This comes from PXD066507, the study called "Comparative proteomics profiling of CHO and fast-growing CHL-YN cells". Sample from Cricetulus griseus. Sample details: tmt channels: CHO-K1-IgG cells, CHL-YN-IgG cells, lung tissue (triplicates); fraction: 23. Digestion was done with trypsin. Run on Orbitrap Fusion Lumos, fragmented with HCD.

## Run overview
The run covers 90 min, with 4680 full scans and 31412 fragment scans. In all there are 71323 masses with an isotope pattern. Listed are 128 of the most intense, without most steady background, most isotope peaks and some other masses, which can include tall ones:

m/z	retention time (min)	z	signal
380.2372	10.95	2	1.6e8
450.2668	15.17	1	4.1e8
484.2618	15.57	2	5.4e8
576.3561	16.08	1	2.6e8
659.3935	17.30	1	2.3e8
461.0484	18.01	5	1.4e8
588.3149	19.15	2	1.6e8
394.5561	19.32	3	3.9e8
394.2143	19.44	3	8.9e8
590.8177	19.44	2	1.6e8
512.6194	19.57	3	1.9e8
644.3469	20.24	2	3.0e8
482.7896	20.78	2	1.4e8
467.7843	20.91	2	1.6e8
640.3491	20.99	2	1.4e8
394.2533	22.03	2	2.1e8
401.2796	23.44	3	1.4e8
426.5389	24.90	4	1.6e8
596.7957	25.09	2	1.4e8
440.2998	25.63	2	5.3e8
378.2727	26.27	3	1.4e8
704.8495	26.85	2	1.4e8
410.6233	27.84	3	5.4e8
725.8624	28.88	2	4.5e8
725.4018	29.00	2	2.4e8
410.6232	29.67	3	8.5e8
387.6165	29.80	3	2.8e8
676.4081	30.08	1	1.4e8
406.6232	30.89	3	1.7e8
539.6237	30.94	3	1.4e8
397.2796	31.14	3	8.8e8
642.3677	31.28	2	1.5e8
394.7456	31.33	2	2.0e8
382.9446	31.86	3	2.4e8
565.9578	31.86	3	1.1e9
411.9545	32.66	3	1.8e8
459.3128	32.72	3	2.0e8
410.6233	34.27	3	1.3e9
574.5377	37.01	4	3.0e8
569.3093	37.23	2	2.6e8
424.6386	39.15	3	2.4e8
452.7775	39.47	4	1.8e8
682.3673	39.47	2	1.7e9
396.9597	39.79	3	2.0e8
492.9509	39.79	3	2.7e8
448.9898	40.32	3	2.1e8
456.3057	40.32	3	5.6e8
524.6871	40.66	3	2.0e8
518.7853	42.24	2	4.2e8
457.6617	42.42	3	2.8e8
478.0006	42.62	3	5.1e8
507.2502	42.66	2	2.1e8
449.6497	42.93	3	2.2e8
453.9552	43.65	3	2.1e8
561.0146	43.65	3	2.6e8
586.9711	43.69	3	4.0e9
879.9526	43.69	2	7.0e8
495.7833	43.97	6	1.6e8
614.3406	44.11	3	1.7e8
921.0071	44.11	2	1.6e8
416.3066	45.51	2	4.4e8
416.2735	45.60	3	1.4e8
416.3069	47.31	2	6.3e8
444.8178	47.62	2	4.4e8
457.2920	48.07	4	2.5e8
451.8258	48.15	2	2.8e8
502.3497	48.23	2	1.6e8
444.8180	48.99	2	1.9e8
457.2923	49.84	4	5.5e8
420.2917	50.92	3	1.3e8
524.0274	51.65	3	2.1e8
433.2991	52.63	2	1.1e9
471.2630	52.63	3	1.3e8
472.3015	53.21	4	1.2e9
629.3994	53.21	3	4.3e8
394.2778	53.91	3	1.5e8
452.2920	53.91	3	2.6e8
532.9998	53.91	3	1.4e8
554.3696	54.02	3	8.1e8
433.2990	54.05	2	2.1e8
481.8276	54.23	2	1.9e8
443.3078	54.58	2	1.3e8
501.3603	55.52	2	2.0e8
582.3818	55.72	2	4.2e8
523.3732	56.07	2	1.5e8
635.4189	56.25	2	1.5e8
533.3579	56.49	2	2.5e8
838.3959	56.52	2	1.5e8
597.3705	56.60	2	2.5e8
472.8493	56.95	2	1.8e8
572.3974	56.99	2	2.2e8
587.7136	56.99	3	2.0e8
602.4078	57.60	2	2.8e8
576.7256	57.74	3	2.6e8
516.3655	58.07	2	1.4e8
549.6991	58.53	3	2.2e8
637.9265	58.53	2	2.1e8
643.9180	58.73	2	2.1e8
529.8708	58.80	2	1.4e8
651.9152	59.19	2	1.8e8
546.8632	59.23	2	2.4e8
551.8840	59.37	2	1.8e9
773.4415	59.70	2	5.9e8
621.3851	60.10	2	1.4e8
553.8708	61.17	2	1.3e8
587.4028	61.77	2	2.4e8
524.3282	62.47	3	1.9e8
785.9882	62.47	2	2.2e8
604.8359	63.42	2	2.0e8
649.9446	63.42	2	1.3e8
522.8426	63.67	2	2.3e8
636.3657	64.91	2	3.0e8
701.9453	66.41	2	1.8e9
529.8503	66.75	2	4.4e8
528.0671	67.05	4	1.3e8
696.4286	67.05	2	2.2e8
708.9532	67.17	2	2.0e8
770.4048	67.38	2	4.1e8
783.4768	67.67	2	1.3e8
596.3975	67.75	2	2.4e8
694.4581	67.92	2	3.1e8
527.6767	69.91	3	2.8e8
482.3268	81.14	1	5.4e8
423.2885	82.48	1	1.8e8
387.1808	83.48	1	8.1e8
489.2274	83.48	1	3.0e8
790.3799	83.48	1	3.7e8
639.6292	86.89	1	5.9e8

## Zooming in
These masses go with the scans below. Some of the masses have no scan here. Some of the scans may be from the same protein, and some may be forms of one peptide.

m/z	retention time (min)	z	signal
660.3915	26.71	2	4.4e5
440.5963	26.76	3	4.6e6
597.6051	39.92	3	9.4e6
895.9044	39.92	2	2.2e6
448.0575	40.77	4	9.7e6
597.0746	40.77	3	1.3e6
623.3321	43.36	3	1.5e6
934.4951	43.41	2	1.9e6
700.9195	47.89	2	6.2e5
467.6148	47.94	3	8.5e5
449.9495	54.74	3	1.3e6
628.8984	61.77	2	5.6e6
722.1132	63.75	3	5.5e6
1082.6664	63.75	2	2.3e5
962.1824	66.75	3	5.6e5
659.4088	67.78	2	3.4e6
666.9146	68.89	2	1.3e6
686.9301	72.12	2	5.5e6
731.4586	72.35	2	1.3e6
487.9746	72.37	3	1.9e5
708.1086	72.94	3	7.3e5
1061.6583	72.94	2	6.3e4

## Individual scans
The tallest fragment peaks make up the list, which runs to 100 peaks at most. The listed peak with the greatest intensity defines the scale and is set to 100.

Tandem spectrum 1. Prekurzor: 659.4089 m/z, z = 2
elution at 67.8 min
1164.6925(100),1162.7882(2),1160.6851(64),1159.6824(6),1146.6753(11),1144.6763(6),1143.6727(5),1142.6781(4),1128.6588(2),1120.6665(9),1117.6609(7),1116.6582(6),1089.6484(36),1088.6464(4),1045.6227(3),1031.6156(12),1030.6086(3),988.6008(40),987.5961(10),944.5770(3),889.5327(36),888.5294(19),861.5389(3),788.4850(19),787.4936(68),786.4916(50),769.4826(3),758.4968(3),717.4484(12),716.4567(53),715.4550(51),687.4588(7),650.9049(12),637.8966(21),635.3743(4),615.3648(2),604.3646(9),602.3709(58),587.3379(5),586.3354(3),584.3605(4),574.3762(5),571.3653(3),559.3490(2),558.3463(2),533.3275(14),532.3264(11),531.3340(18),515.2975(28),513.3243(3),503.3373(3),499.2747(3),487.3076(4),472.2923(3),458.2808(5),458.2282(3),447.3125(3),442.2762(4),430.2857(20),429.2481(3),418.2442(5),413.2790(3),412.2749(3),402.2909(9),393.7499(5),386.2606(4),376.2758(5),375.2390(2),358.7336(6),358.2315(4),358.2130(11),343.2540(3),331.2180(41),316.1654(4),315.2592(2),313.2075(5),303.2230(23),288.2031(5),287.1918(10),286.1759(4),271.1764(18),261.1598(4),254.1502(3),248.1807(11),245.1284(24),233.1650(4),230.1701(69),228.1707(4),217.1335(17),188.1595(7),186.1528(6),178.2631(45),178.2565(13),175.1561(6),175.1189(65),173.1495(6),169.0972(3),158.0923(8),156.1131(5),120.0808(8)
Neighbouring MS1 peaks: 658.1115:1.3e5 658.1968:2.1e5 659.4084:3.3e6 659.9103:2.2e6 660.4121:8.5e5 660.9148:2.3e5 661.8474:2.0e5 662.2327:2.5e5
Call: [TMT6plex]-TVTALAPFLR (confidence 99%)
Source protein: Importin-4 isoform X1 (Ipo4, A0A9J7HGI5)
Identified fragments:
120.0808 → F immonium
158.0923 → y1-NH3
169.0972 → internal AP
175.1189 → y1
217.1335 → internal PF-CO
230.1701 → tag ion
233.1650 → internal FL-CO
245.1284 → internal PF
261.1598 → internal FL
271.1764 → y2-NH3
286.1759 → internal TAL
288.2031 → y2
303.2230 → a1
316.1654 → internal APF
331.2180 → b1
358.2130 → internal PFL
402.2909 → a2
412.2749 → b2-H2O
418.2442 → y3-NH3
429.2481 → internal LAPF
430.2857 → b2
503.3373 → a3
513.3243 → b3-H2O
515.2975 → y4-NH3
531.3340 → b3
532.3264 → y4
574.3762 → a4
584.3605 → b4-H2O
586.3354 → y5-NH3
602.3709 → b4
687.4588 → a5
715.4550 → b5
758.4968 → a6
786.4916 → b6
888.5294 → y8
987.5961 → y9
1030.6086 → b8

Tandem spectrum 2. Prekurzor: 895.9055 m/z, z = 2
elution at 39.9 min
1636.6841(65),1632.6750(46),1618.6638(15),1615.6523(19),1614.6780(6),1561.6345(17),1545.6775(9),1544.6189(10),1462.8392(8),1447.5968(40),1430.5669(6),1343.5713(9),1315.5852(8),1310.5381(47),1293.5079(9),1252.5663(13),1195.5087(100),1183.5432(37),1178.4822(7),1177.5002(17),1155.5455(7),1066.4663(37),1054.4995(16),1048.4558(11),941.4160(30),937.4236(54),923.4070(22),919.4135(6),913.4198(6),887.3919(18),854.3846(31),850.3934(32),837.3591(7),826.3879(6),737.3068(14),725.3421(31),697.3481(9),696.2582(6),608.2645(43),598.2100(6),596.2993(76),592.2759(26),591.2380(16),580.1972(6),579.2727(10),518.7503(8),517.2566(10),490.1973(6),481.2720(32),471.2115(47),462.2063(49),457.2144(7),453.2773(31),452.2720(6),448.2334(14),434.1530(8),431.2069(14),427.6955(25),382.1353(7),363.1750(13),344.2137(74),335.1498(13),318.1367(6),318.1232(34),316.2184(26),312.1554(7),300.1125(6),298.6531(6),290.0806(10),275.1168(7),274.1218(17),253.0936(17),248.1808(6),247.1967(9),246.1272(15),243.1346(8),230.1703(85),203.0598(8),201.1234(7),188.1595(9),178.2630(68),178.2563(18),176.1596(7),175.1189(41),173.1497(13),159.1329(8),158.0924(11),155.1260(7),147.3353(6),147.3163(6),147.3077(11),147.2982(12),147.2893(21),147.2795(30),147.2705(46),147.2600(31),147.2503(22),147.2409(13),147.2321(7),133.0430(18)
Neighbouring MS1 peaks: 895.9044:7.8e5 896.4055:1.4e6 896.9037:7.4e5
Call: [TMT6plex]-NHDEESLEC[Carbamidomethyl]LC[Carbamidomethyl]R (confidence 99%)
Source protein: Eukaryotic translation initiation factor 4, gamma 1 (Eif4g1, A0A8C2QPL5)
Identified fragments:
133.0430 → C(cam) immonium
158.0924 → y1-NH3
175.1189 → y1
201.1234 → internal SL
230.1703 → tag ion
243.1346 → internal LE
246.1272 → internal C[Carbamidomethyl]L-CO
253.0936 → internal HD
274.1218 → internal C[Carbamidomethyl]L
290.0806 → internal EC[Carbamidomethyl]
316.2184 → a1
318.1232 → y2-NH3
335.1498 → y2
344.2137 → b1
382.1353 → internal HDE
431.2069 → y3-NH3
434.1530 → internal C[Carbamidomethyl]LC[Carbamidomethyl]
448.2334 → y3
453.2773 → a2
462.2063 → b6-H2O^2
471.2115 → b6^2
481.2720 → b2
490.1973 → internal SLEC[Carbamidomethyl]
518.7503 → b7-H2O^2
579.2727 → b3-NH3
591.2380 → y4-NH3
592.2759 → b8^2
596.2993 → b3
608.2645 → y4
697.3481 → a4
725.3421 → b4
737.3068 → y5
826.3879 → a5
837.3591 → b5-NH3
850.3934 → y6
854.3846 → b5
887.3919 → prec-NH3^2
913.4198 → a6
919.4135 → y7-H2O
923.4070 → b6-H2O
937.4236 → y7
941.4160 → b6
1048.4558 → y8-H2O
1054.4995 → b7
1066.4663 → y8
1155.5455 → a8
1177.5002 → y9-H2O
1178.4822 → y9-NH3
1183.5432 → b8
1195.5087 → y9
1293.5079 → y10-NH3
1310.5381 → y10
1315.5852 → a9
1343.5713 → b9
1430.5669 → y11-NH3
1447.5968 → y11

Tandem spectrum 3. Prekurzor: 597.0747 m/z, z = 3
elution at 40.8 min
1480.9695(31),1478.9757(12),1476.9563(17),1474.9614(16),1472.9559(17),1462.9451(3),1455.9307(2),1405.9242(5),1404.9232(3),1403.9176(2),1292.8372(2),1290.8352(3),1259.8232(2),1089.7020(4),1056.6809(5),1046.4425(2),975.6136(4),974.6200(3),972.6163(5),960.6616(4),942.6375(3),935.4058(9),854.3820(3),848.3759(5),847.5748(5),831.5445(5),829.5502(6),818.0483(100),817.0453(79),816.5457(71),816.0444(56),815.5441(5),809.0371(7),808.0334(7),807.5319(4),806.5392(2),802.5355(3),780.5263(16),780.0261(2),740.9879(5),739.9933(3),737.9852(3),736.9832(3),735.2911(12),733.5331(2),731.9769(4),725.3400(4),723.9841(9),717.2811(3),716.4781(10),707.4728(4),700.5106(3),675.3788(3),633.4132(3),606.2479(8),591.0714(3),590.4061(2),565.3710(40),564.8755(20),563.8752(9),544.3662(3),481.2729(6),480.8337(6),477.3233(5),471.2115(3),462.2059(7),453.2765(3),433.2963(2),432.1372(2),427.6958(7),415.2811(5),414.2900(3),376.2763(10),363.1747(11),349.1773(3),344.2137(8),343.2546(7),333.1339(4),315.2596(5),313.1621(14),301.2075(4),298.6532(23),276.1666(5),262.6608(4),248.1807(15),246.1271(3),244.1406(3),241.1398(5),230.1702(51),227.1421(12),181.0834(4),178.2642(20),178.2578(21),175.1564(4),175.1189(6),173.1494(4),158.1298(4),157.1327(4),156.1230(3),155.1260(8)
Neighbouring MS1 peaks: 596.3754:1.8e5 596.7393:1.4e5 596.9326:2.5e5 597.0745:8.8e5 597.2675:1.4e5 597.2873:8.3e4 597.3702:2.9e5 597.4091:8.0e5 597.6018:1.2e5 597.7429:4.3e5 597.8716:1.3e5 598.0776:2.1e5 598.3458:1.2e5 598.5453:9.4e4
Call: [TMT6plex]-IK[TMT6plex]ELNK[TMT6plex]K[TMT6plex] (confidence 90%)
Source protein: Eukaryotic translation initiation factor 4, gamma 1 (Eif4g1, A0A8C2QPL5)
Identified fragments:
230.1702 → tag ion
315.2596 → a1
343.2546 → b1
376.2763 → y1
415.2811 → b3^2
480.8337 → y4^2
591.0714 → prec-H2O^3
700.5106 → b2
707.4728 → b6^2
723.9841 → y6^2
733.5331 → y2
829.5502 → b3
847.5748 → y3
942.6375 → b4
960.6616 → y4
1056.6809 → b5
1089.7020 → y5

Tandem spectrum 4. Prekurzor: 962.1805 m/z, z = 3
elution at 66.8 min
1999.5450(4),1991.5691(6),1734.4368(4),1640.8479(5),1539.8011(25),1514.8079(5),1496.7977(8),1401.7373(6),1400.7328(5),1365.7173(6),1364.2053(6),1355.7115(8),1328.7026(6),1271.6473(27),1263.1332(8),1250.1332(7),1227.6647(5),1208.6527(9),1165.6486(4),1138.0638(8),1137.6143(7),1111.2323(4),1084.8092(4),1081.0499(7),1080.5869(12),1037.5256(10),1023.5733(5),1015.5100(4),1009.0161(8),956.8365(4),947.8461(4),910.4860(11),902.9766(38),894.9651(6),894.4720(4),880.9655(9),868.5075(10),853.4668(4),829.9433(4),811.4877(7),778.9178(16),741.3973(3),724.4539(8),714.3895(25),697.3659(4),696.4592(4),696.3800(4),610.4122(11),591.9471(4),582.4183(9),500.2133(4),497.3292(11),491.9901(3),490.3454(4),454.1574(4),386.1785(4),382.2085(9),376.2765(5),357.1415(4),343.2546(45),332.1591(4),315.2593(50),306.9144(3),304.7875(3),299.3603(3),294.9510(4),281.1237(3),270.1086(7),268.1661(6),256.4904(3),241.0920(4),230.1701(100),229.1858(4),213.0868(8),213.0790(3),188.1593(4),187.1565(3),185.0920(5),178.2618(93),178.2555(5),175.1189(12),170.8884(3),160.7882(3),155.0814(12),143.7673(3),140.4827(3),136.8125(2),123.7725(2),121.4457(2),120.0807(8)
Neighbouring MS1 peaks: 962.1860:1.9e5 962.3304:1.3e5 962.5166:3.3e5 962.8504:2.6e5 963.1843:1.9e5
Call: [TMT6plex]-LPGINSGPDFTPSFANLGRPTLNNR (confidence 90%)
Source protein: Eukaryotic translation initiation factor 4, gamma 1 (Eif4g1, A0A8C2QPL5)
Identified fragments:
120.0807 → F immonium
155.0814 → internal PG
175.1189 → y1
185.0920 → internal PS
213.0868 → internal PD
230.1701 → tag ion
268.1661 → internal PGI
270.1086 → internal GPD
315.2593 → a1
332.1591 → internal PSF
343.2546 → b1
357.1415 → internal SGPD
382.2085 → internal PGIN
386.1785 → y3-NH3
497.3292 → b3
582.4183 → a4
610.4122 → b4
696.3800 → y6-H2O
696.4592 → a5
697.3659 → y6-NH3
714.3895 → y6
724.4539 → b5
778.9178 → y14^2
811.4877 → b6
853.4668 → y7-NH3
868.5075 → b7
902.9766 → y16^2
910.4860 → y8-NH3
1009.0161 → y18^2
1023.5733 → y9-NH3
1037.5256 → y19^2
1080.5869 → b9
1081.0499 → y20^2
1137.6143 → y10-NH3
1138.0638 → y21^2
1208.6527 → y11-NH3
1227.6647 → b10
1263.1332 → y24-NH3^2
1271.6473 → y24^2
1328.7026 → b11
1355.7115 → b24^2
1539.8011 → y14-NH3
1640.8479 → y15-NH3

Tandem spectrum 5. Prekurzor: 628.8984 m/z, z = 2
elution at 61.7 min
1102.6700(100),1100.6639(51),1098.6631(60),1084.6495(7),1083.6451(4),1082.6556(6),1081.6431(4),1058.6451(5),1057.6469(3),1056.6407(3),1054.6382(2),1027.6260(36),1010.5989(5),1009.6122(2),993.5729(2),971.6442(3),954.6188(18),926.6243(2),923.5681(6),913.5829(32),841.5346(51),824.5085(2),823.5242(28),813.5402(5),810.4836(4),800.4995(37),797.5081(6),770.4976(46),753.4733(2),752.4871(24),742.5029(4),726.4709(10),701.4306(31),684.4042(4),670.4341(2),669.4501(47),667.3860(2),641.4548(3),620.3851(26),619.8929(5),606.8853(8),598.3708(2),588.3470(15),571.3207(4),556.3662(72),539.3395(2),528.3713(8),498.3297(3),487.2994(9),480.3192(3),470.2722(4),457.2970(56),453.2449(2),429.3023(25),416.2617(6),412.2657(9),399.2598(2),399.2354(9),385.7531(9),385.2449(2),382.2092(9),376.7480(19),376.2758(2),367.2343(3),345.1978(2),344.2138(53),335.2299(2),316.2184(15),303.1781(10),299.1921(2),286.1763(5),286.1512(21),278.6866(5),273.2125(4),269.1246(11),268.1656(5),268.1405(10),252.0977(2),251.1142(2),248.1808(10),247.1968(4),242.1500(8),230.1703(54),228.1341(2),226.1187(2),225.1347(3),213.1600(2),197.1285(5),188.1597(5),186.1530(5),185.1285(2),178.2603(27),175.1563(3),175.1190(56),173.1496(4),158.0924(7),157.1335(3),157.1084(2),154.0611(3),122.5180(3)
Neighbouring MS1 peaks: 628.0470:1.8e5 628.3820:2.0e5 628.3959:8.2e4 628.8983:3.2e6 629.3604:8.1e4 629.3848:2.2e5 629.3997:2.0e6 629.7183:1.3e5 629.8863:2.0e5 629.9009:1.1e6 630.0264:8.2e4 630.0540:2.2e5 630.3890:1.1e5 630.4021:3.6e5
Call: [TMT6plex]-NLVLTALQR (confidence 99%)
Source protein: Importin-4 isoform X1 (Ipo4, A0A9J7HGI5)
Identified fragments:
157.1084 → y1-H2O
157.1335 → internal AL-CO
158.0924 → y1-NH3
175.1190 → y1
185.1285 → internal AL
213.1600 → internal LV
230.1703 → tag ion
242.1500 → internal LQ
268.1656 → internal LTA-H2O
286.1512 → y2-NH3
286.1763 → internal LTA
303.1781 → y2
316.2184 → a1
344.2138 → b1
385.2449 → internal VLTA
399.2354 → y3-NH3
399.2598 → internal LTAL
416.2617 → y3
429.3023 → a2
457.2970 → b2
470.2722 → y4-NH3
487.2994 → y4
528.3713 → a3
539.3395 → b3-NH3
556.3662 → b3
571.3207 → y5-NH3
588.3470 → y5
619.8929 → prec-H2O^2
620.3851 → prec-NH3^2
641.4548 → a4
669.4501 → b4
684.4042 → y6-NH3
701.4306 → y6
742.5029 → a5
752.4871 → b5-H2O
753.4733 → b5-NH3
770.4976 → b5
800.4995 → y7
813.5402 → a6
823.5242 → b6-H2O
824.5085 → b6-NH3
841.5346 → b6
913.5829 → y8
926.6243 → a7
954.6188 → b7

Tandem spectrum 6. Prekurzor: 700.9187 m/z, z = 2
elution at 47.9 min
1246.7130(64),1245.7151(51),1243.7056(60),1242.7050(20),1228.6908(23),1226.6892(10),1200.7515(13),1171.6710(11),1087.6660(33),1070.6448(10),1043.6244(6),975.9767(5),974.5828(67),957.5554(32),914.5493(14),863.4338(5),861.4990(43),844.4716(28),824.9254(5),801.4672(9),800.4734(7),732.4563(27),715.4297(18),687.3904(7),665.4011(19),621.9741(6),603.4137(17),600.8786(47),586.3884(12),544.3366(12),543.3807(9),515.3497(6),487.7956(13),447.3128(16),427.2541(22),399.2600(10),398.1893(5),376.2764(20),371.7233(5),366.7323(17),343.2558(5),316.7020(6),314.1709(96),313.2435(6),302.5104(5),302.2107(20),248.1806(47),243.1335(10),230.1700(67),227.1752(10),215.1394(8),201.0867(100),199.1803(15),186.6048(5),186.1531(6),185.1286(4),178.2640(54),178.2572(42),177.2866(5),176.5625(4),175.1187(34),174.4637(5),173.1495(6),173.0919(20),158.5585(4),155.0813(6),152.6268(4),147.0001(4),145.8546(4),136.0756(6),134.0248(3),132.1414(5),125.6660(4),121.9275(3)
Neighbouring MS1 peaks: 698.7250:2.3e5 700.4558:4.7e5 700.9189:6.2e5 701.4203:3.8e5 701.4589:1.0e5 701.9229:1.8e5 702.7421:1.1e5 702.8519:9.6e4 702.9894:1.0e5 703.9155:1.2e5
Call: AELLLEEAK[TMT6plex]R (confidence 99%)
Source protein: Laminin subunit beta-1 (H671_5g13632, A0A061I094)
Identified fragments:
173.0919 → a2
175.1187 → y1
199.1803 → internal LL-CO
201.0867 → b2
215.1394 → internal EL-CO
227.1752 → internal LL
230.1700 → tag ion
243.1335 → internal EL
314.1709 → b3
399.2600 → a4
427.2541 → b4
487.7956 → y6^2
515.3497 → y2-NH3
544.3366 → y7^2
586.3884 → y3-NH3
600.8786 → y8^2
603.4137 → y3
665.4011 → y9^2
687.3904 → internal EEAK[TMT6plex]
715.4297 → y4-NH3
732.4563 → y4
844.4716 → y5-NH3
861.4990 → y5
957.5554 → y6-NH3
974.5828 → y6
1070.6448 → y7-NH3
1087.6660 → y7
1200.7515 → y8

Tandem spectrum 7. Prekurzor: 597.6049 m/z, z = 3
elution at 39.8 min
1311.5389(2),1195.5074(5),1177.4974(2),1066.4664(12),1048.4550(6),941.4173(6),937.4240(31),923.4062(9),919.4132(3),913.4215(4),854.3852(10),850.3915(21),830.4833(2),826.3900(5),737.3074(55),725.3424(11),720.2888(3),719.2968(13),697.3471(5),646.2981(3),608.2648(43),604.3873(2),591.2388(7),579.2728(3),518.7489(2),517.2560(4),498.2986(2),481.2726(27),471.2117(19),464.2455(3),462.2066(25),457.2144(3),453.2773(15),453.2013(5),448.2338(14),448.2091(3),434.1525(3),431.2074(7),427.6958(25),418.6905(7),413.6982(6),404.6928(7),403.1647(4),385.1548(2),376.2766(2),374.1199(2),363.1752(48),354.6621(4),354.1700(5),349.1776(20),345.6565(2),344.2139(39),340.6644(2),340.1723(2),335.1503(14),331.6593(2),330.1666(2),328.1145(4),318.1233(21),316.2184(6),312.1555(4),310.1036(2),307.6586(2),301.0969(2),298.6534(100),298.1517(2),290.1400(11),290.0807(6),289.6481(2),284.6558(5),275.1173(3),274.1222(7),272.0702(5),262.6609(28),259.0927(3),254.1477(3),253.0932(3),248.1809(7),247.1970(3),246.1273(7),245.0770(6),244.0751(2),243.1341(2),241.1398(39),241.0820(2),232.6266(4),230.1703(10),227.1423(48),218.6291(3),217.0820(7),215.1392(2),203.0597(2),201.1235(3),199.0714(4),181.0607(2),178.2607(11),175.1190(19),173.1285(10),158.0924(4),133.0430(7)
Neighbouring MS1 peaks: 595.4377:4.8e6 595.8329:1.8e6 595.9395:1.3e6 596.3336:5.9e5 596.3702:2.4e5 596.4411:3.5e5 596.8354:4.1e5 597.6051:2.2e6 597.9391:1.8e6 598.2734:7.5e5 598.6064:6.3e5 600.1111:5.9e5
The same neutral mass as scan 2, at another charge and at about the same time. The peaks in common include that scan's y2, y3, y4, y5, y6, y7, y8 and y9.
Call: [TMT6plex]-NHDEESLEC[Carbamidomethyl]LC[Carbamidomethyl]R (confidence 99%)
Source protein: Eukaryotic translation initiation factor 4, gamma 1 (Eif4g1, A0A8C2QPL5)
Identified fragments:
133.0430 → C(cam) immonium
158.0924 → y1-NH3
173.1285 → internal SL-CO
175.1190 → y1
199.0714 → internal ES-H2O
201.1235 → internal SL
215.1392 → internal LE-CO
217.0820 → internal ES
230.1703 → tag ion
232.6266 → b2-NH3^2
241.0820 → internal EE-H2O
241.1398 → b2^2
243.1341 → internal LE
245.0770 → internal DE
246.1273 → internal C[Carbamidomethyl]L-CO
253.0932 → internal HD
259.0927 → internal EE
272.0702 → internal EC[Carbamidomethyl]-H2O
274.1222 → internal C[Carbamidomethyl]L
289.6481 → b3-H2O^2
290.0807 → internal EC[Carbamidomethyl]
290.1400 → b3-NH3^2
298.6534 → b3^2
312.1555 → internal ESL-H2O
316.2184 → a1
318.1233 → y2-NH3
330.1666 → internal ESL
335.1503 → y2
344.2139 → b1
354.1700 → b4-H2O^2
354.6621 → b4-NH3^2
363.1752 → b4^2
374.1199 → internal DEE
385.1548 → internal LEC[Carbamidomethyl]-H2O
403.1647 → internal LEC[Carbamidomethyl]
418.6905 → b5-H2O^2
427.6958 → b5^2
431.2074 → y3-NH3
434.1525 → internal C[Carbamidomethyl]LC[Carbamidomethyl]
448.2338 → y3
453.2773 → a2
462.2066 → b6-H2O^2
464.2455 → b2-NH3
471.2117 → b6^2
481.2726 → b2
518.7489 → b7-H2O^2
579.2728 → b3-NH3
591.2388 → y4-NH3
608.2648 → y4
697.3471 → a4
719.2968 → y5-H2O
725.3424 → b4
737.3074 → y5
826.3900 → a5
850.3915 → y6
854.3852 → b5
913.4215 → a6
919.4132 → y7-H2O
923.4062 → b6-H2O
937.4240 → y7
941.4173 → b6
1048.4550 → y8-H2O
1066.4664 → y8
1177.4974 → y9-H2O
1195.5074 → y9

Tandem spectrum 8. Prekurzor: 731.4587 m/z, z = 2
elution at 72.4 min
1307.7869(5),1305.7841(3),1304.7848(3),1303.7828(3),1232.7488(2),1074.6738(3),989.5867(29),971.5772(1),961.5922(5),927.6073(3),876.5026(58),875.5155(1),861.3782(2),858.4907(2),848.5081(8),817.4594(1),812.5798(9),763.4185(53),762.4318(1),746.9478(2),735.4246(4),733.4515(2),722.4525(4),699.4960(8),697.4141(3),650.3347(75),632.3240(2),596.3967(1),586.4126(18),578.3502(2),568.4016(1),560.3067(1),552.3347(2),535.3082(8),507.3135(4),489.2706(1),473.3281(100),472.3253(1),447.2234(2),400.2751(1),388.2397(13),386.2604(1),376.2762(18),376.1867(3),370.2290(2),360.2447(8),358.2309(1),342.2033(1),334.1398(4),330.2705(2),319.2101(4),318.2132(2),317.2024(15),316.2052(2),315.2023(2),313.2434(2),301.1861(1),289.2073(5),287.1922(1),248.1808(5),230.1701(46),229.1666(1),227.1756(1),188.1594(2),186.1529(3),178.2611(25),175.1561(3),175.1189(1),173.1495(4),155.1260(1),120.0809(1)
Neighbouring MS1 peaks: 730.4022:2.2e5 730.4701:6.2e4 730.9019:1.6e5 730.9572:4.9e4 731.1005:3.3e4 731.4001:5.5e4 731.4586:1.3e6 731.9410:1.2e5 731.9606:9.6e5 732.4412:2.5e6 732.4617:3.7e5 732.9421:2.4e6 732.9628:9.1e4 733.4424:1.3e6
Call: [TMT6plex]-SAFDLLLPK[TMT6plex] (confidence 99%)
Source protein: Adenylosuccinate lyase (ADSL, D0UZH8)
Identified fragments:
120.0809 → F immonium
227.1756 → internal LL
230.1701 → tag ion
289.2073 → a1
317.2024 → b1
334.1398 → internal AFD
342.2033 → internal DLL
360.2447 → a2
370.2290 → b2-H2O
376.1867 → internal FDL
376.2762 → y1
388.2397 → b2
447.2234 → internal AFDL
473.3281 → y2
489.2706 → internal FDLL
507.3135 → a3
535.3082 → b3
568.4016 → y3-H2O
586.4126 → y3
632.3240 → b4-H2O
650.3347 → b4
699.4960 → y4
722.4525 → prec-H2O^2
735.4246 → a5
763.4185 → b5
812.5798 → y5
848.5081 → a6
858.4907 → b6-H2O
876.5026 → b6
927.6073 → y6
961.5922 → a7
971.5772 → b7-H2O
989.5867 → b7
1074.6738 → y7

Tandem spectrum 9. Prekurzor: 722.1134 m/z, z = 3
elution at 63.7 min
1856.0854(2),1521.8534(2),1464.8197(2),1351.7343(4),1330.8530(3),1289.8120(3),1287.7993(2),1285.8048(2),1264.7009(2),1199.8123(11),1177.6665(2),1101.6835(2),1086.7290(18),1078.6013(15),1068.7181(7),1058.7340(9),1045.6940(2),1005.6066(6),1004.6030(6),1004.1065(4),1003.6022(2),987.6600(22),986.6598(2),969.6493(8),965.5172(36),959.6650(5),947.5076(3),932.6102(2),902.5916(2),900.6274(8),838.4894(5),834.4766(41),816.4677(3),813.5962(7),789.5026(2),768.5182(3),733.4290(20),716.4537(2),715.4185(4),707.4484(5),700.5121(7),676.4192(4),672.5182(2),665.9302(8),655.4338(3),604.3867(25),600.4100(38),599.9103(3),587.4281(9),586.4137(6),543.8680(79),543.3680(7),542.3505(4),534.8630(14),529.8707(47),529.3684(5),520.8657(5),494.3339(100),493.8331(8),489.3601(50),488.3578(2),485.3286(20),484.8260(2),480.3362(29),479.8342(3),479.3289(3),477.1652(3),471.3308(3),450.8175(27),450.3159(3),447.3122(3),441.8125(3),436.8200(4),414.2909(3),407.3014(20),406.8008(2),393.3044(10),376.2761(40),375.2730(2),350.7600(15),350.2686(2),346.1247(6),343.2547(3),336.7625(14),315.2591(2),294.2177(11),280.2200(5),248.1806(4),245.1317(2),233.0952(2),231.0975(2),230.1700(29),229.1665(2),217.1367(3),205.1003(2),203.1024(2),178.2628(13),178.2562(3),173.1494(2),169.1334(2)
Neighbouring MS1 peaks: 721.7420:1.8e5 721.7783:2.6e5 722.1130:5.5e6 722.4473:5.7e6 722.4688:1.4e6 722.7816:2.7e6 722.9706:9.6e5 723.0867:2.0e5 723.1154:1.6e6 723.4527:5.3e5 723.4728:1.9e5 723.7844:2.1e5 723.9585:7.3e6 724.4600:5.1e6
Call: [TMT6plex]-K[TMT6plex]IISSVIMTEDIK[TMT6plex] (confidence 99%)
Source protein: Eukaryotic translation initiation factor 4, gamma 1 (Eif4g1, A0A8C2QPL5)
Identified fragments:
203.1024 → internal TE-CO
205.1003 → internal MT-CO
217.1367 → internal IM-CO
230.1700 → tag ion
231.0975 → internal TE
233.0952 → internal MT
245.1317 → internal IM
294.2177 → b1^2
346.1247 → internal TED
350.7600 → b2^2
376.2761 → y1
407.3014 → b3^2
441.8125 → b4-H2O^2
450.8175 → b4^2
477.1652 → internal MTED
485.3286 → b5-H2O^2
489.3601 → y2
494.3339 → b5^2
534.8630 → b6-H2O^2
543.8680 → b6^2
587.4281 → b1
600.4100 → b7^2
604.3867 → y3
665.9302 → b8^2
672.5182 → a2
700.5121 → b2
707.4484 → b9-H2O^2
715.4185 → y4-H2O
716.4537 → b9^2
733.4290 → y4
813.5962 → b3
816.4677 → y5-H2O
834.4766 → y5
838.4894 → b11^2
900.6274 → b4
947.5076 → y6-H2O
959.6650 → a5
965.5172 → y6
969.6493 → b5-H2O
987.6600 → b5
1058.7340 → a6
1068.7181 → b6-H2O
1078.6013 → y7
1086.7290 → b6
1177.6665 → y8
1199.8123 → b7
1264.7009 → y9
1330.8530 → b8
1351.7343 → y10
1464.8197 → y11
Probable co-eluting peptide: [TMT6plex]-LAQLITQAK[TMT6plex] (2+), giving b2 414.2909, y2 447.3122, b3 542.3505, b4 655.4338, y4 676.4192, b5 768.5182, y5 789.5026, y6 902.5916, y8 1101.6835

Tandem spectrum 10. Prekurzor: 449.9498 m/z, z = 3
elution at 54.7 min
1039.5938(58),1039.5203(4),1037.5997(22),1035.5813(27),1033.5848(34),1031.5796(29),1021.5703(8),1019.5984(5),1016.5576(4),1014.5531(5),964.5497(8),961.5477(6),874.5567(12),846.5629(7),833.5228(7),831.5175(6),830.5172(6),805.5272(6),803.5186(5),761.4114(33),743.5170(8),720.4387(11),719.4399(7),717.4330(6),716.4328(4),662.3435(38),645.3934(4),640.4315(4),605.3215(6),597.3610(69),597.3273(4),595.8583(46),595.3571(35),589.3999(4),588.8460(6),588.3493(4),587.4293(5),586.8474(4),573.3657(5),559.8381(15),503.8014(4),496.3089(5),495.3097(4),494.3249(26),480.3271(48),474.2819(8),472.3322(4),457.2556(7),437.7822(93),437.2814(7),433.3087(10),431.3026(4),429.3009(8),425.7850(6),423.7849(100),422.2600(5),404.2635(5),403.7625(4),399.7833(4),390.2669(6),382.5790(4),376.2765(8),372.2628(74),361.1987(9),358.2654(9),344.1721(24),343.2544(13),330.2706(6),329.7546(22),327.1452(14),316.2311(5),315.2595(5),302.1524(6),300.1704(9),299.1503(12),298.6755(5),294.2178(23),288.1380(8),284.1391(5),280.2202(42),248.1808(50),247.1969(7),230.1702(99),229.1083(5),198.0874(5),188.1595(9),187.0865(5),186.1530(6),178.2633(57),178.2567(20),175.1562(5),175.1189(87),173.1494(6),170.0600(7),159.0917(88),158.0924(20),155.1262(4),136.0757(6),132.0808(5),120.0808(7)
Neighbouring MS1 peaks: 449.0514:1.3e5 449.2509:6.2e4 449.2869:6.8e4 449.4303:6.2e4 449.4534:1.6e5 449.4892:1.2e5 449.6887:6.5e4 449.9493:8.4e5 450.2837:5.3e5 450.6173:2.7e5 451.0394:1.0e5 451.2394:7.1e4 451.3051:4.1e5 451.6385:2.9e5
Call: [TMT6plex]-K[TMT6plex]VGMLWR (confidence 99%)
Source protein: Eukaryotic translation initiation factor 4, gamma 1 (Eif4g1, A0A8C2QPL5)
Identified fragments:
158.0924 → y1-NH3
159.0917 → W immonium
175.1189 → y1
230.1702 → tag ion
288.1380 → internal VGM
294.2178 → b1^2
302.1524 → internal GML
344.1721 → y2-NH3
361.1987 → y2
372.2628 → b3^2
437.7822 → b4^2
457.2556 → y3-NH3
474.2819 → y3
494.3249 → b5^2
587.4293 → b1
605.3215 → y4
662.3435 → y5
743.5170 → b3
761.4114 → y6
846.5629 → a4
874.5567 → b4

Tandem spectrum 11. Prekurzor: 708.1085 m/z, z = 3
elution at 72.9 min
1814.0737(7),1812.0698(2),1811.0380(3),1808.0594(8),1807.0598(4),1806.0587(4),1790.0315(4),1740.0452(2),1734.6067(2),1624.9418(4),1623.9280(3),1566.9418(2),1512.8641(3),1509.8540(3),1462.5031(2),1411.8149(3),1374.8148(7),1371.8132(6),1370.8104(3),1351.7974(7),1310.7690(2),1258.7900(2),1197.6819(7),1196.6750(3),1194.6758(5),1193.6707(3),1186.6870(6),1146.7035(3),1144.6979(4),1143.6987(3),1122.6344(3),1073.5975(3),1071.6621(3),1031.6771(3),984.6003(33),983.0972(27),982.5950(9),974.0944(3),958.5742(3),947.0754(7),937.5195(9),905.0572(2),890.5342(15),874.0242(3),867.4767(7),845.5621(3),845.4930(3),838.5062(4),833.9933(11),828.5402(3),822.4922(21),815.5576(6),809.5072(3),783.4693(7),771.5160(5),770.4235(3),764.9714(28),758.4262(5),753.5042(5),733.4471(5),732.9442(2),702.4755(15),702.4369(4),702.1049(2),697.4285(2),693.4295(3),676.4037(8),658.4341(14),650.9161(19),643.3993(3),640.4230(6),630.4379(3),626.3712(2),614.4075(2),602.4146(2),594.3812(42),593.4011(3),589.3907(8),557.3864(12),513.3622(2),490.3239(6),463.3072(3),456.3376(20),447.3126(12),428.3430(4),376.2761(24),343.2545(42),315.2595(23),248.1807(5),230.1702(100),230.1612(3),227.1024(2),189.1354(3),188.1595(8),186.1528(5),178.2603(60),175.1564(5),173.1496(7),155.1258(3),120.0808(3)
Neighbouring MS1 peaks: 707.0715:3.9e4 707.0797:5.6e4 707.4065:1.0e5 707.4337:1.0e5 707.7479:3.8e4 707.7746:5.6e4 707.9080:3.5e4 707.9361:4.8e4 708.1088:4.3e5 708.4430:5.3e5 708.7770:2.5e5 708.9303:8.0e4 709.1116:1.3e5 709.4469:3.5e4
Call: [TMT6plex]-LLTTIGK[TMT6plex]DLDFAK[TMT6plex] (confidence 99%)
Source protein: Eukaryotic translation initiation factor 4, gamma 1 (Eif4g1, A0A8C2QPL5)
Identified fragments:
120.0808 → F immonium
230.1702 → tag ion
315.2595 → a1
343.2545 → b1
376.2761 → y1
428.3430 → a2
447.3126 → y2
456.3376 → b2
557.3864 → b3
593.4011 → b7^2
594.3812 → y3
630.4379 → a4
640.4230 → b4-H2O
643.3993 → internal IGK[TMT6plex]D
650.9161 → b8^2
658.4341 → b4
676.4037 → y8^2
702.1049 → prec-H2O^3
702.4369 → prec-NH3^3
732.9442 → y9^2
753.5042 → b5-H2O
764.9714 → b10^2
771.5160 → b5
783.4693 → y10^2
822.4922 → y5
828.5402 → b6
833.9933 → y11^2
838.5062 → b11^2
874.0242 → b12^2
890.5342 → y12^2
937.5195 → y6
1351.7974 → y8
Probable co-eluting peptide: [TMT6plex]-LFVLLPEQSPGSYSK[TMT6plex] (3+), giving y2 463.3072, b2 490.3239, b3 589.3907, y3 626.3712, b4 702.4755, y5 770.4235, b5 815.5576, y6 867.4767

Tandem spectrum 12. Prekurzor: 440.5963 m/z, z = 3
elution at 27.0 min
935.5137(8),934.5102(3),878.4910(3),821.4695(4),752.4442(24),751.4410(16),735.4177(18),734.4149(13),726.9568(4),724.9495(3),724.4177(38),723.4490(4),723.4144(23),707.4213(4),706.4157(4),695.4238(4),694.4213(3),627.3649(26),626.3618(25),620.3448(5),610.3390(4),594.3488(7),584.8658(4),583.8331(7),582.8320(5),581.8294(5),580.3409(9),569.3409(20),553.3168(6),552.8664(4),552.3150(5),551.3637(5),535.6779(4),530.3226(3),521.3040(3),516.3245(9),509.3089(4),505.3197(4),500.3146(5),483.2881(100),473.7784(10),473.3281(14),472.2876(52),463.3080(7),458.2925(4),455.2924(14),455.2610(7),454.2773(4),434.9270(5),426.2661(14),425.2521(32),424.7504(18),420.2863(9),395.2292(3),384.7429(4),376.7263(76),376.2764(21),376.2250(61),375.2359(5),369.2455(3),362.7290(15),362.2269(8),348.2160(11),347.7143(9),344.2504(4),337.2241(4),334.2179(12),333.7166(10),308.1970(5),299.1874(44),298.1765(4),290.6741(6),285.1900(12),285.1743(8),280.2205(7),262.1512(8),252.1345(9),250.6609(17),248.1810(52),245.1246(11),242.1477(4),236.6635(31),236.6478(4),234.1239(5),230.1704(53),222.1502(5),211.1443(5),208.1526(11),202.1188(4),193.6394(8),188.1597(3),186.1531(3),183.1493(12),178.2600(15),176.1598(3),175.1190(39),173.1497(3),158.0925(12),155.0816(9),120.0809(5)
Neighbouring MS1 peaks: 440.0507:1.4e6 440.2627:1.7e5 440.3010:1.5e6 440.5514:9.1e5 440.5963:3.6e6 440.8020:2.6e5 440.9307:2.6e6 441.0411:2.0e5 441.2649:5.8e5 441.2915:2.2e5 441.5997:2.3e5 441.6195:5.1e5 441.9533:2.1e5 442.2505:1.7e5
Call: [TMT6plex]-RGGPPGPPISR (confidence 99%)
Source protein: Eukaryotic translation initiation factor 4, gamma 1 (Eif4g1, A0A8C2QPL5)
Identified fragments:
155.0816 → internal GP
158.0925 → y1-NH3
175.1190 → y1
183.1493 → internal PI-CO
193.6394 → b1^2
211.1443 → internal PI
222.1502 → b2^2
230.1704 → tag ion
236.6478 → y4^2
242.1477 → b3-NH3^2
245.1246 → y2-NH3
250.6609 → b3^2
252.1345 → internal GPP
262.1512 → y2
285.1743 → y5^2
290.6741 → b4-NH3^2
298.1765 → internal PIS
299.1874 → b4^2
308.1970 → internal PPI
347.7143 → b5^2
375.2359 → y3
376.2250 → b6^2
395.2292 → internal PPIS
424.7504 → b7^2
426.2661 → b2-NH3
454.2773 → y4-H2O
455.2610 → y4-NH3
472.2876 → y4
483.2881 → b3-NH3
500.3146 → b3
521.3040 → b9-NH3^2
552.3150 → y5-NH3
569.3409 → y5
580.3409 → b4-NH3
626.3618 → y6
694.4213 → b5
723.4144 → y7
723.4490 → a6
734.4149 → b6-NH3
751.4410 → b6
934.5102 → y10

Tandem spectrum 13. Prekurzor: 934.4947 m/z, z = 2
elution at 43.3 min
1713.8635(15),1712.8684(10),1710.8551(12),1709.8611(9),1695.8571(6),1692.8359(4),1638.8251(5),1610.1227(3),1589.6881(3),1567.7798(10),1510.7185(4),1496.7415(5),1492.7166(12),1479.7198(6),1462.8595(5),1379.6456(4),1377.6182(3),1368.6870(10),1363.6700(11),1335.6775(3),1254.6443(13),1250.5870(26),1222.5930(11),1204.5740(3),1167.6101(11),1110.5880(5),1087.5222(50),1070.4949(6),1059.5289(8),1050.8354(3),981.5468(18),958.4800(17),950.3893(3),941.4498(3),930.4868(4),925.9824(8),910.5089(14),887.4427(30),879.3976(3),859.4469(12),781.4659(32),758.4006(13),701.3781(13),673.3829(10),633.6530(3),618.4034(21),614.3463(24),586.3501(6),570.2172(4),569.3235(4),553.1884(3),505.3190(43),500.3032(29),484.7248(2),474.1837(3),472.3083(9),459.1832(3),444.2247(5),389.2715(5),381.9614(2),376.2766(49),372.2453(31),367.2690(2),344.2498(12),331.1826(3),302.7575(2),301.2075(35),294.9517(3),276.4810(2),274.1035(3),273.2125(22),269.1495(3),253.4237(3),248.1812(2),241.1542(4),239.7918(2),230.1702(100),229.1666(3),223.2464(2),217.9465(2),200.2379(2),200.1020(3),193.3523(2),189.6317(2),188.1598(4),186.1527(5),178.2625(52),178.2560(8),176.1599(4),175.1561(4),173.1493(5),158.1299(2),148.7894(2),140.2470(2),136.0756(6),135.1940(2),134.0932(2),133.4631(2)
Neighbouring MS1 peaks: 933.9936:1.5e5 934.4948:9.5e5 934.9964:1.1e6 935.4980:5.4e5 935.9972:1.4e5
Call: [TMT6plex]-AAQNSGEAEYIEK[TMT6plex] (confidence 99%)
Source protein: Laminin subunit beta-1 (H671_5g13632, A0A061I094)
Identified fragments:
136.0756 → Y immonium
200.1020 → internal AQ
230.1702 → tag ion
273.2125 → a1
274.1035 → internal SGE
301.2075 → b1
344.2498 → a2
372.2453 → b2
376.2766 → y1
472.3083 → a3
500.3032 → b3
505.3190 → y2
586.3501 → a4
614.3463 → b4
618.4034 → y3
673.3829 → a5
701.3781 → b5
758.4006 → b6
781.4659 → y4
859.4469 → a7
887.4427 → b7
910.5089 → y5
925.9824 → prec-NH3^2
930.4868 → a8
941.4498 → b8-NH3
958.4800 → b8
981.5468 → y6
1059.5289 → a9
1070.4949 → b9-NH3
1087.5222 → b9
1110.5880 → y7
1167.6101 → y8
1222.5930 → a10
1250.5870 → b10
1254.6443 → y9
1335.6775 → a11
1363.6700 → b11
1368.6870 → y10
1479.7198 → y11-NH3
1492.7166 → b12
1496.7415 → y11
1567.7798 → y12

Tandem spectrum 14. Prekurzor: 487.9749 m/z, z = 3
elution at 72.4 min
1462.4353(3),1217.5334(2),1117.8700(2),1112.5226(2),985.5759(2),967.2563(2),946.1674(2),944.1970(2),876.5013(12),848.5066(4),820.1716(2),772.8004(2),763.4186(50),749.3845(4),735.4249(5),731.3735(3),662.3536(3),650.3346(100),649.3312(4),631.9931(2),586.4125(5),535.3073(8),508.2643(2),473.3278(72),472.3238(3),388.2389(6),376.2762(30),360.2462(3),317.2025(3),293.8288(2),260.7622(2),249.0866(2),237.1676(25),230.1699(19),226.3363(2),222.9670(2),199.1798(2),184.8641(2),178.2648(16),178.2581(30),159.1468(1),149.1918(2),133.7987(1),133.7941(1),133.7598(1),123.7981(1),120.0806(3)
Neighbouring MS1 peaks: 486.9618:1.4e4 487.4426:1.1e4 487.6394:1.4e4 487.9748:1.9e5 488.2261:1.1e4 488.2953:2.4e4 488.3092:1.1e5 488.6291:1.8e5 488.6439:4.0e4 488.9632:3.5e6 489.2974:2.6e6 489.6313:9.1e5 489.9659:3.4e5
Same neutral mass as scan 8, in a different charge state and at about the same time. Shared peaks include scan 8's b2, b3, b4, b5, b6, y1, y2 and y3.
Call: [TMT6plex]-SAFDLLLPK[TMT6plex] (confidence 99%)
Source protein: Adenylosuccinate lyase (ADSL, D0UZH8)
Identified fragments:
120.0806 → F immonium
230.1699 → tag ion
237.1676 → y2^2
317.2025 → b1
360.2462 → a2
376.2762 → y1
388.2389 → b2
473.3278 → y2
535.3073 → b3
586.4125 → y3
650.3346 → b4
735.4249 → a5
763.4186 → b5
848.5066 → a6
876.5013 → b6

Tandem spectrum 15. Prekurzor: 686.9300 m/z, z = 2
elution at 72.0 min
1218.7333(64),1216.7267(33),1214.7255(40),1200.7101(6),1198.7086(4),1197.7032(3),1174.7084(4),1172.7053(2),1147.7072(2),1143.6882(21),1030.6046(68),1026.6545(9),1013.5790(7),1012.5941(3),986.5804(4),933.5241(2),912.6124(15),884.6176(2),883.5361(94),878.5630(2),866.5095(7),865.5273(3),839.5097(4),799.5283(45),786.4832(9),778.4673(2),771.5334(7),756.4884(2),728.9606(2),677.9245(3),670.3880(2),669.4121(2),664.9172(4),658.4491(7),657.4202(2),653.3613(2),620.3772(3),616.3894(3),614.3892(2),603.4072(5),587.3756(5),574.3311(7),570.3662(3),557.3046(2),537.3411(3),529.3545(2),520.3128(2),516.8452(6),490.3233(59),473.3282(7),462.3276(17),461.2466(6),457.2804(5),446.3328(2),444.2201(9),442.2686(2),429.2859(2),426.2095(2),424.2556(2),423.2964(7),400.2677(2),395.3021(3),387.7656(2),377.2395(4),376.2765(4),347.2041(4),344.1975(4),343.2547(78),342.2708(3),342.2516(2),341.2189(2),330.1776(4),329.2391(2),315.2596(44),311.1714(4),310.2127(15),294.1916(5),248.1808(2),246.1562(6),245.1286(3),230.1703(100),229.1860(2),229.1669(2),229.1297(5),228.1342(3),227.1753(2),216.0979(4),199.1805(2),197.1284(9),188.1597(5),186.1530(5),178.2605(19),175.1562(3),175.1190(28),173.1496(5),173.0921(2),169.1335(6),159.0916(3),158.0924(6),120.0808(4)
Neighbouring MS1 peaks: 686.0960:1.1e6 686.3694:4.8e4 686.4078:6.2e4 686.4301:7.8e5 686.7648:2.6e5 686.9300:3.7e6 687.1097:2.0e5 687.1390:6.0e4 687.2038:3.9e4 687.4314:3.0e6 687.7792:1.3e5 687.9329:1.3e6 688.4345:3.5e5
Call: [TMT6plex]-LFPVLLNTAR (confidence 99%)
Source protein: Importin-4 isoform X1 (Ipo4, A0A9J7HGI5)
Identified fragments:
120.0808 → F immonium
158.0924 → y1-NH3
169.1335 → internal PV-CO
173.0921 → internal TA
175.1190 → y1
197.1284 → internal PV
199.1805 → internal LL-CO
216.0979 → internal NT
227.1753 → internal LL
228.1342 → internal LN
229.1297 → y2-NH3
230.1703 → tag ion
245.1286 → internal FP
246.1562 → y2
310.2127 → internal PVL
315.2596 → a1
330.1776 → y3-NH3
341.2189 → internal LLN
343.2547 → b1
344.1975 → internal FPV
347.2041 → y3
423.2964 → internal PVLL
442.2686 → y8^2
444.2201 → y4-NH3
457.2804 → internal FPVL
461.2466 → y4
462.3276 → a2
490.3233 → b2
537.3411 → internal PVLLN
557.3046 → y5-NH3
574.3311 → y5
587.3756 → b3
670.3880 → y6-NH3
677.9245 → prec-H2O^2
771.5334 → a5
786.4832 → y7
799.5283 → b5
865.5273 → y8-H2O
866.5095 → y8-NH3
883.5361 → y8
884.6176 → a6
912.6124 → b6
1012.5941 → y9-H2O
1013.5790 → y9-NH3
1026.6545 → b7
1030.6046 → y9

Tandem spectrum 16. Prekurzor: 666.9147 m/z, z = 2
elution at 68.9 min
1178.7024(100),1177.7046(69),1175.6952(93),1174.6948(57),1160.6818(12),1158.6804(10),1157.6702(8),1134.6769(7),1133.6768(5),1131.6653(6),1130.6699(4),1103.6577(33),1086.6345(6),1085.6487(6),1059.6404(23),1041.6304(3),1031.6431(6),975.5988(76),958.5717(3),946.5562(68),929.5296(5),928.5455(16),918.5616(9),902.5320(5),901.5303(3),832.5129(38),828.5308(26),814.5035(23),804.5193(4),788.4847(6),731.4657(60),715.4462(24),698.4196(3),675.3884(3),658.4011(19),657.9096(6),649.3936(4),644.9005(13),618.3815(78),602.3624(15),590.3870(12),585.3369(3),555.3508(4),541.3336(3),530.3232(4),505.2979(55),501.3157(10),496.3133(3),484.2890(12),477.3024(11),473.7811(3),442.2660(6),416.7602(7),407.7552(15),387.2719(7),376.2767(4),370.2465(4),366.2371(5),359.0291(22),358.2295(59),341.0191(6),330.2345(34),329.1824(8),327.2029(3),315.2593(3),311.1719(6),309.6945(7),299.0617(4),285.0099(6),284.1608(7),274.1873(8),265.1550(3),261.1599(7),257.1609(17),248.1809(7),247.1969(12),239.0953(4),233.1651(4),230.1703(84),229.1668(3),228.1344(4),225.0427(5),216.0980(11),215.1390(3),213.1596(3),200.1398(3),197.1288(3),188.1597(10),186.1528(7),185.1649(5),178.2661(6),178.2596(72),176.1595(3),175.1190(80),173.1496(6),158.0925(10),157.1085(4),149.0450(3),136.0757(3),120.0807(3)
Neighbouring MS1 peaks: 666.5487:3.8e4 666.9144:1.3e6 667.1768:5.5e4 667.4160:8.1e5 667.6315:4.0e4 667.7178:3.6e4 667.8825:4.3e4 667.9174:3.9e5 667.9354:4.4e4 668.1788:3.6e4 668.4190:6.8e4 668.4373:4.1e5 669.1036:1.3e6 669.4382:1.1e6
Call: [TMT6plex]-QFLLTNLVR (confidence 99%)
Source protein: sn-1-specific diacylglycerol lipase ABHD11 (Abhd11, A0A3L7HLP5)
Identified fragments:
120.0807 → F immonium
157.1085 → y1-H2O
158.0925 → y1-NH3
175.1190 → y1
185.1649 → internal LV-CO
197.1288 → internal LT-H2O
200.1398 → internal NL-CO
213.1596 → internal LV
215.1390 → internal LT
216.0980 → internal TN
228.1344 → internal NL
230.1703 → tag ion
233.1651 → internal FL-CO
257.1609 → y2-NH3
261.1599 → internal FL
274.1873 → y2
311.1719 → internal LTN-H2O
327.2029 → internal NLV
329.1824 → internal LTN
330.2345 → a1
358.2295 → b1
370.2465 → y3-NH3
387.2719 → y3
442.2660 → internal LLTN
477.3024 → a2
484.2890 → y4-NH3
501.3157 → y4
505.2979 → b2
585.3369 → y5-NH3
590.3870 → a3
602.3624 → y5
618.3815 → b3
657.9096 → prec-H2O^2
658.4011 → prec-NH3^2
698.4196 → y6-NH3
715.4462 → y6
731.4657 → b4
804.5193 → a5
814.5035 → b5-H2O
828.5308 → y7
832.5129 → b5
918.5616 → a6
928.5455 → b6-H2O
929.5296 → b6-NH3
946.5562 → b6
958.5717 → y8-NH3
975.5988 → y8
1031.6431 → a7
1041.6304 → b7-H2O
1059.6404 → b7

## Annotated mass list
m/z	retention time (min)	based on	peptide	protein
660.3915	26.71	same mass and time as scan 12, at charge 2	[TMT6plex]-RGGPPGPPISR	Eif4g1
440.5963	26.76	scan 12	[TMT6plex]-RGGPPGPPISR	Eif4g1
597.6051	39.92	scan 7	[TMT6plex]-NHDEESLEC[Carbamidomethyl]LC[Carbamidomethyl]R	Eif4g1
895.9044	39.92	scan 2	[TMT6plex]-NHDEESLEC[Carbamidomethyl]LC[Carbamidomethyl]R	Eif4g1
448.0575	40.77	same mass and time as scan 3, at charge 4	[TMT6plex]-IK[TMT6plex]ELNK[TMT6plex]K[TMT6plex]	Eif4g1
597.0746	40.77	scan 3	[TMT6plex]-IK[TMT6plex]ELNK[TMT6plex]K[TMT6plex]	Eif4g1
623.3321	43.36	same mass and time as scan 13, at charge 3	[TMT6plex]-AAQNSGEAEYIEK[TMT6plex]	Laminin subunit beta-1 (A0A061I094)
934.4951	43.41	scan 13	[TMT6plex]-AAQNSGEAEYIEK[TMT6plex]	Laminin subunit beta-1 (A0A061I094)
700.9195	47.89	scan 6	AELLLEEAK[TMT6plex]R	Laminin subunit beta-1 (A0A061I094)
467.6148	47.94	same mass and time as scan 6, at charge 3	AELLLEEAK[TMT6plex]R	Laminin subunit beta-1 (A0A061I094)
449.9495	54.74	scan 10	[TMT6plex]-K[TMT6plex]VGMLWR	Eif4g1
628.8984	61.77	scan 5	[TMT6plex]-NLVLTALQR	Ipo4
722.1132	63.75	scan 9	[TMT6plex]-K[TMT6plex]IISSVIMTEDIK[TMT6plex]	Eif4g1
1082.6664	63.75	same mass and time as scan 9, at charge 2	[TMT6plex]-K[TMT6plex]IISSVIMTEDIK[TMT6plex]	Eif4g1
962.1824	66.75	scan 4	[TMT6plex]-LPGINSGPDFTPSFANLGRPTLNNR	Eif4g1
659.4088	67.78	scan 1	[TMT6plex]-TVTALAPFLR	Ipo4
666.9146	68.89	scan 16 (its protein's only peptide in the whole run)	[TMT6plex]-QFLLTNLVR	Abhd11 (rests on one peptide)
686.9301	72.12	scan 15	[TMT6plex]-LFPVLLNTAR	Ipo4
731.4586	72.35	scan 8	[TMT6plex]-SAFDLLLPK[TMT6plex]	ADSL
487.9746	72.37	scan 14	[TMT6plex]-SAFDLLLPK[TMT6plex]	ADSL
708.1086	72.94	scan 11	[TMT6plex]-LLTTIGK[TMT6plex]DLDFAK[TMT6plex]	Eif4g1
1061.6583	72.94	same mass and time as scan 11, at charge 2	[TMT6plex]-LLTTIGK[TMT6plex]DLDFAK[TMT6plex]	Eif4g1

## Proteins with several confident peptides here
- Scans 1, 5 and 15: 3 peptides of Importin-4 isoform X1 (Ipo4, A0A9J7HGI5). These scans cover residues 82-90, 183-192 and 900-909 of its 1114 residues.
- Scans 2, 3, 4, 7, 9, 10, 11 and 12: 7 peptides of Eukaryotic translation initiation factor 4, gamma 1 (Eif4g1, A0A8C2QPL5). These scans cover residues 516-522, 655-679, 712-724, 924-948, 1030-1040 and 1387-1393 of its 1596 residues.
- Scans 6 and 13: 2 peptides of Laminin subunit beta-1 (H671_5g13632, A0A061I094). These scans cover residues 1645-1654 and 1736-1748 of its 1860 residues.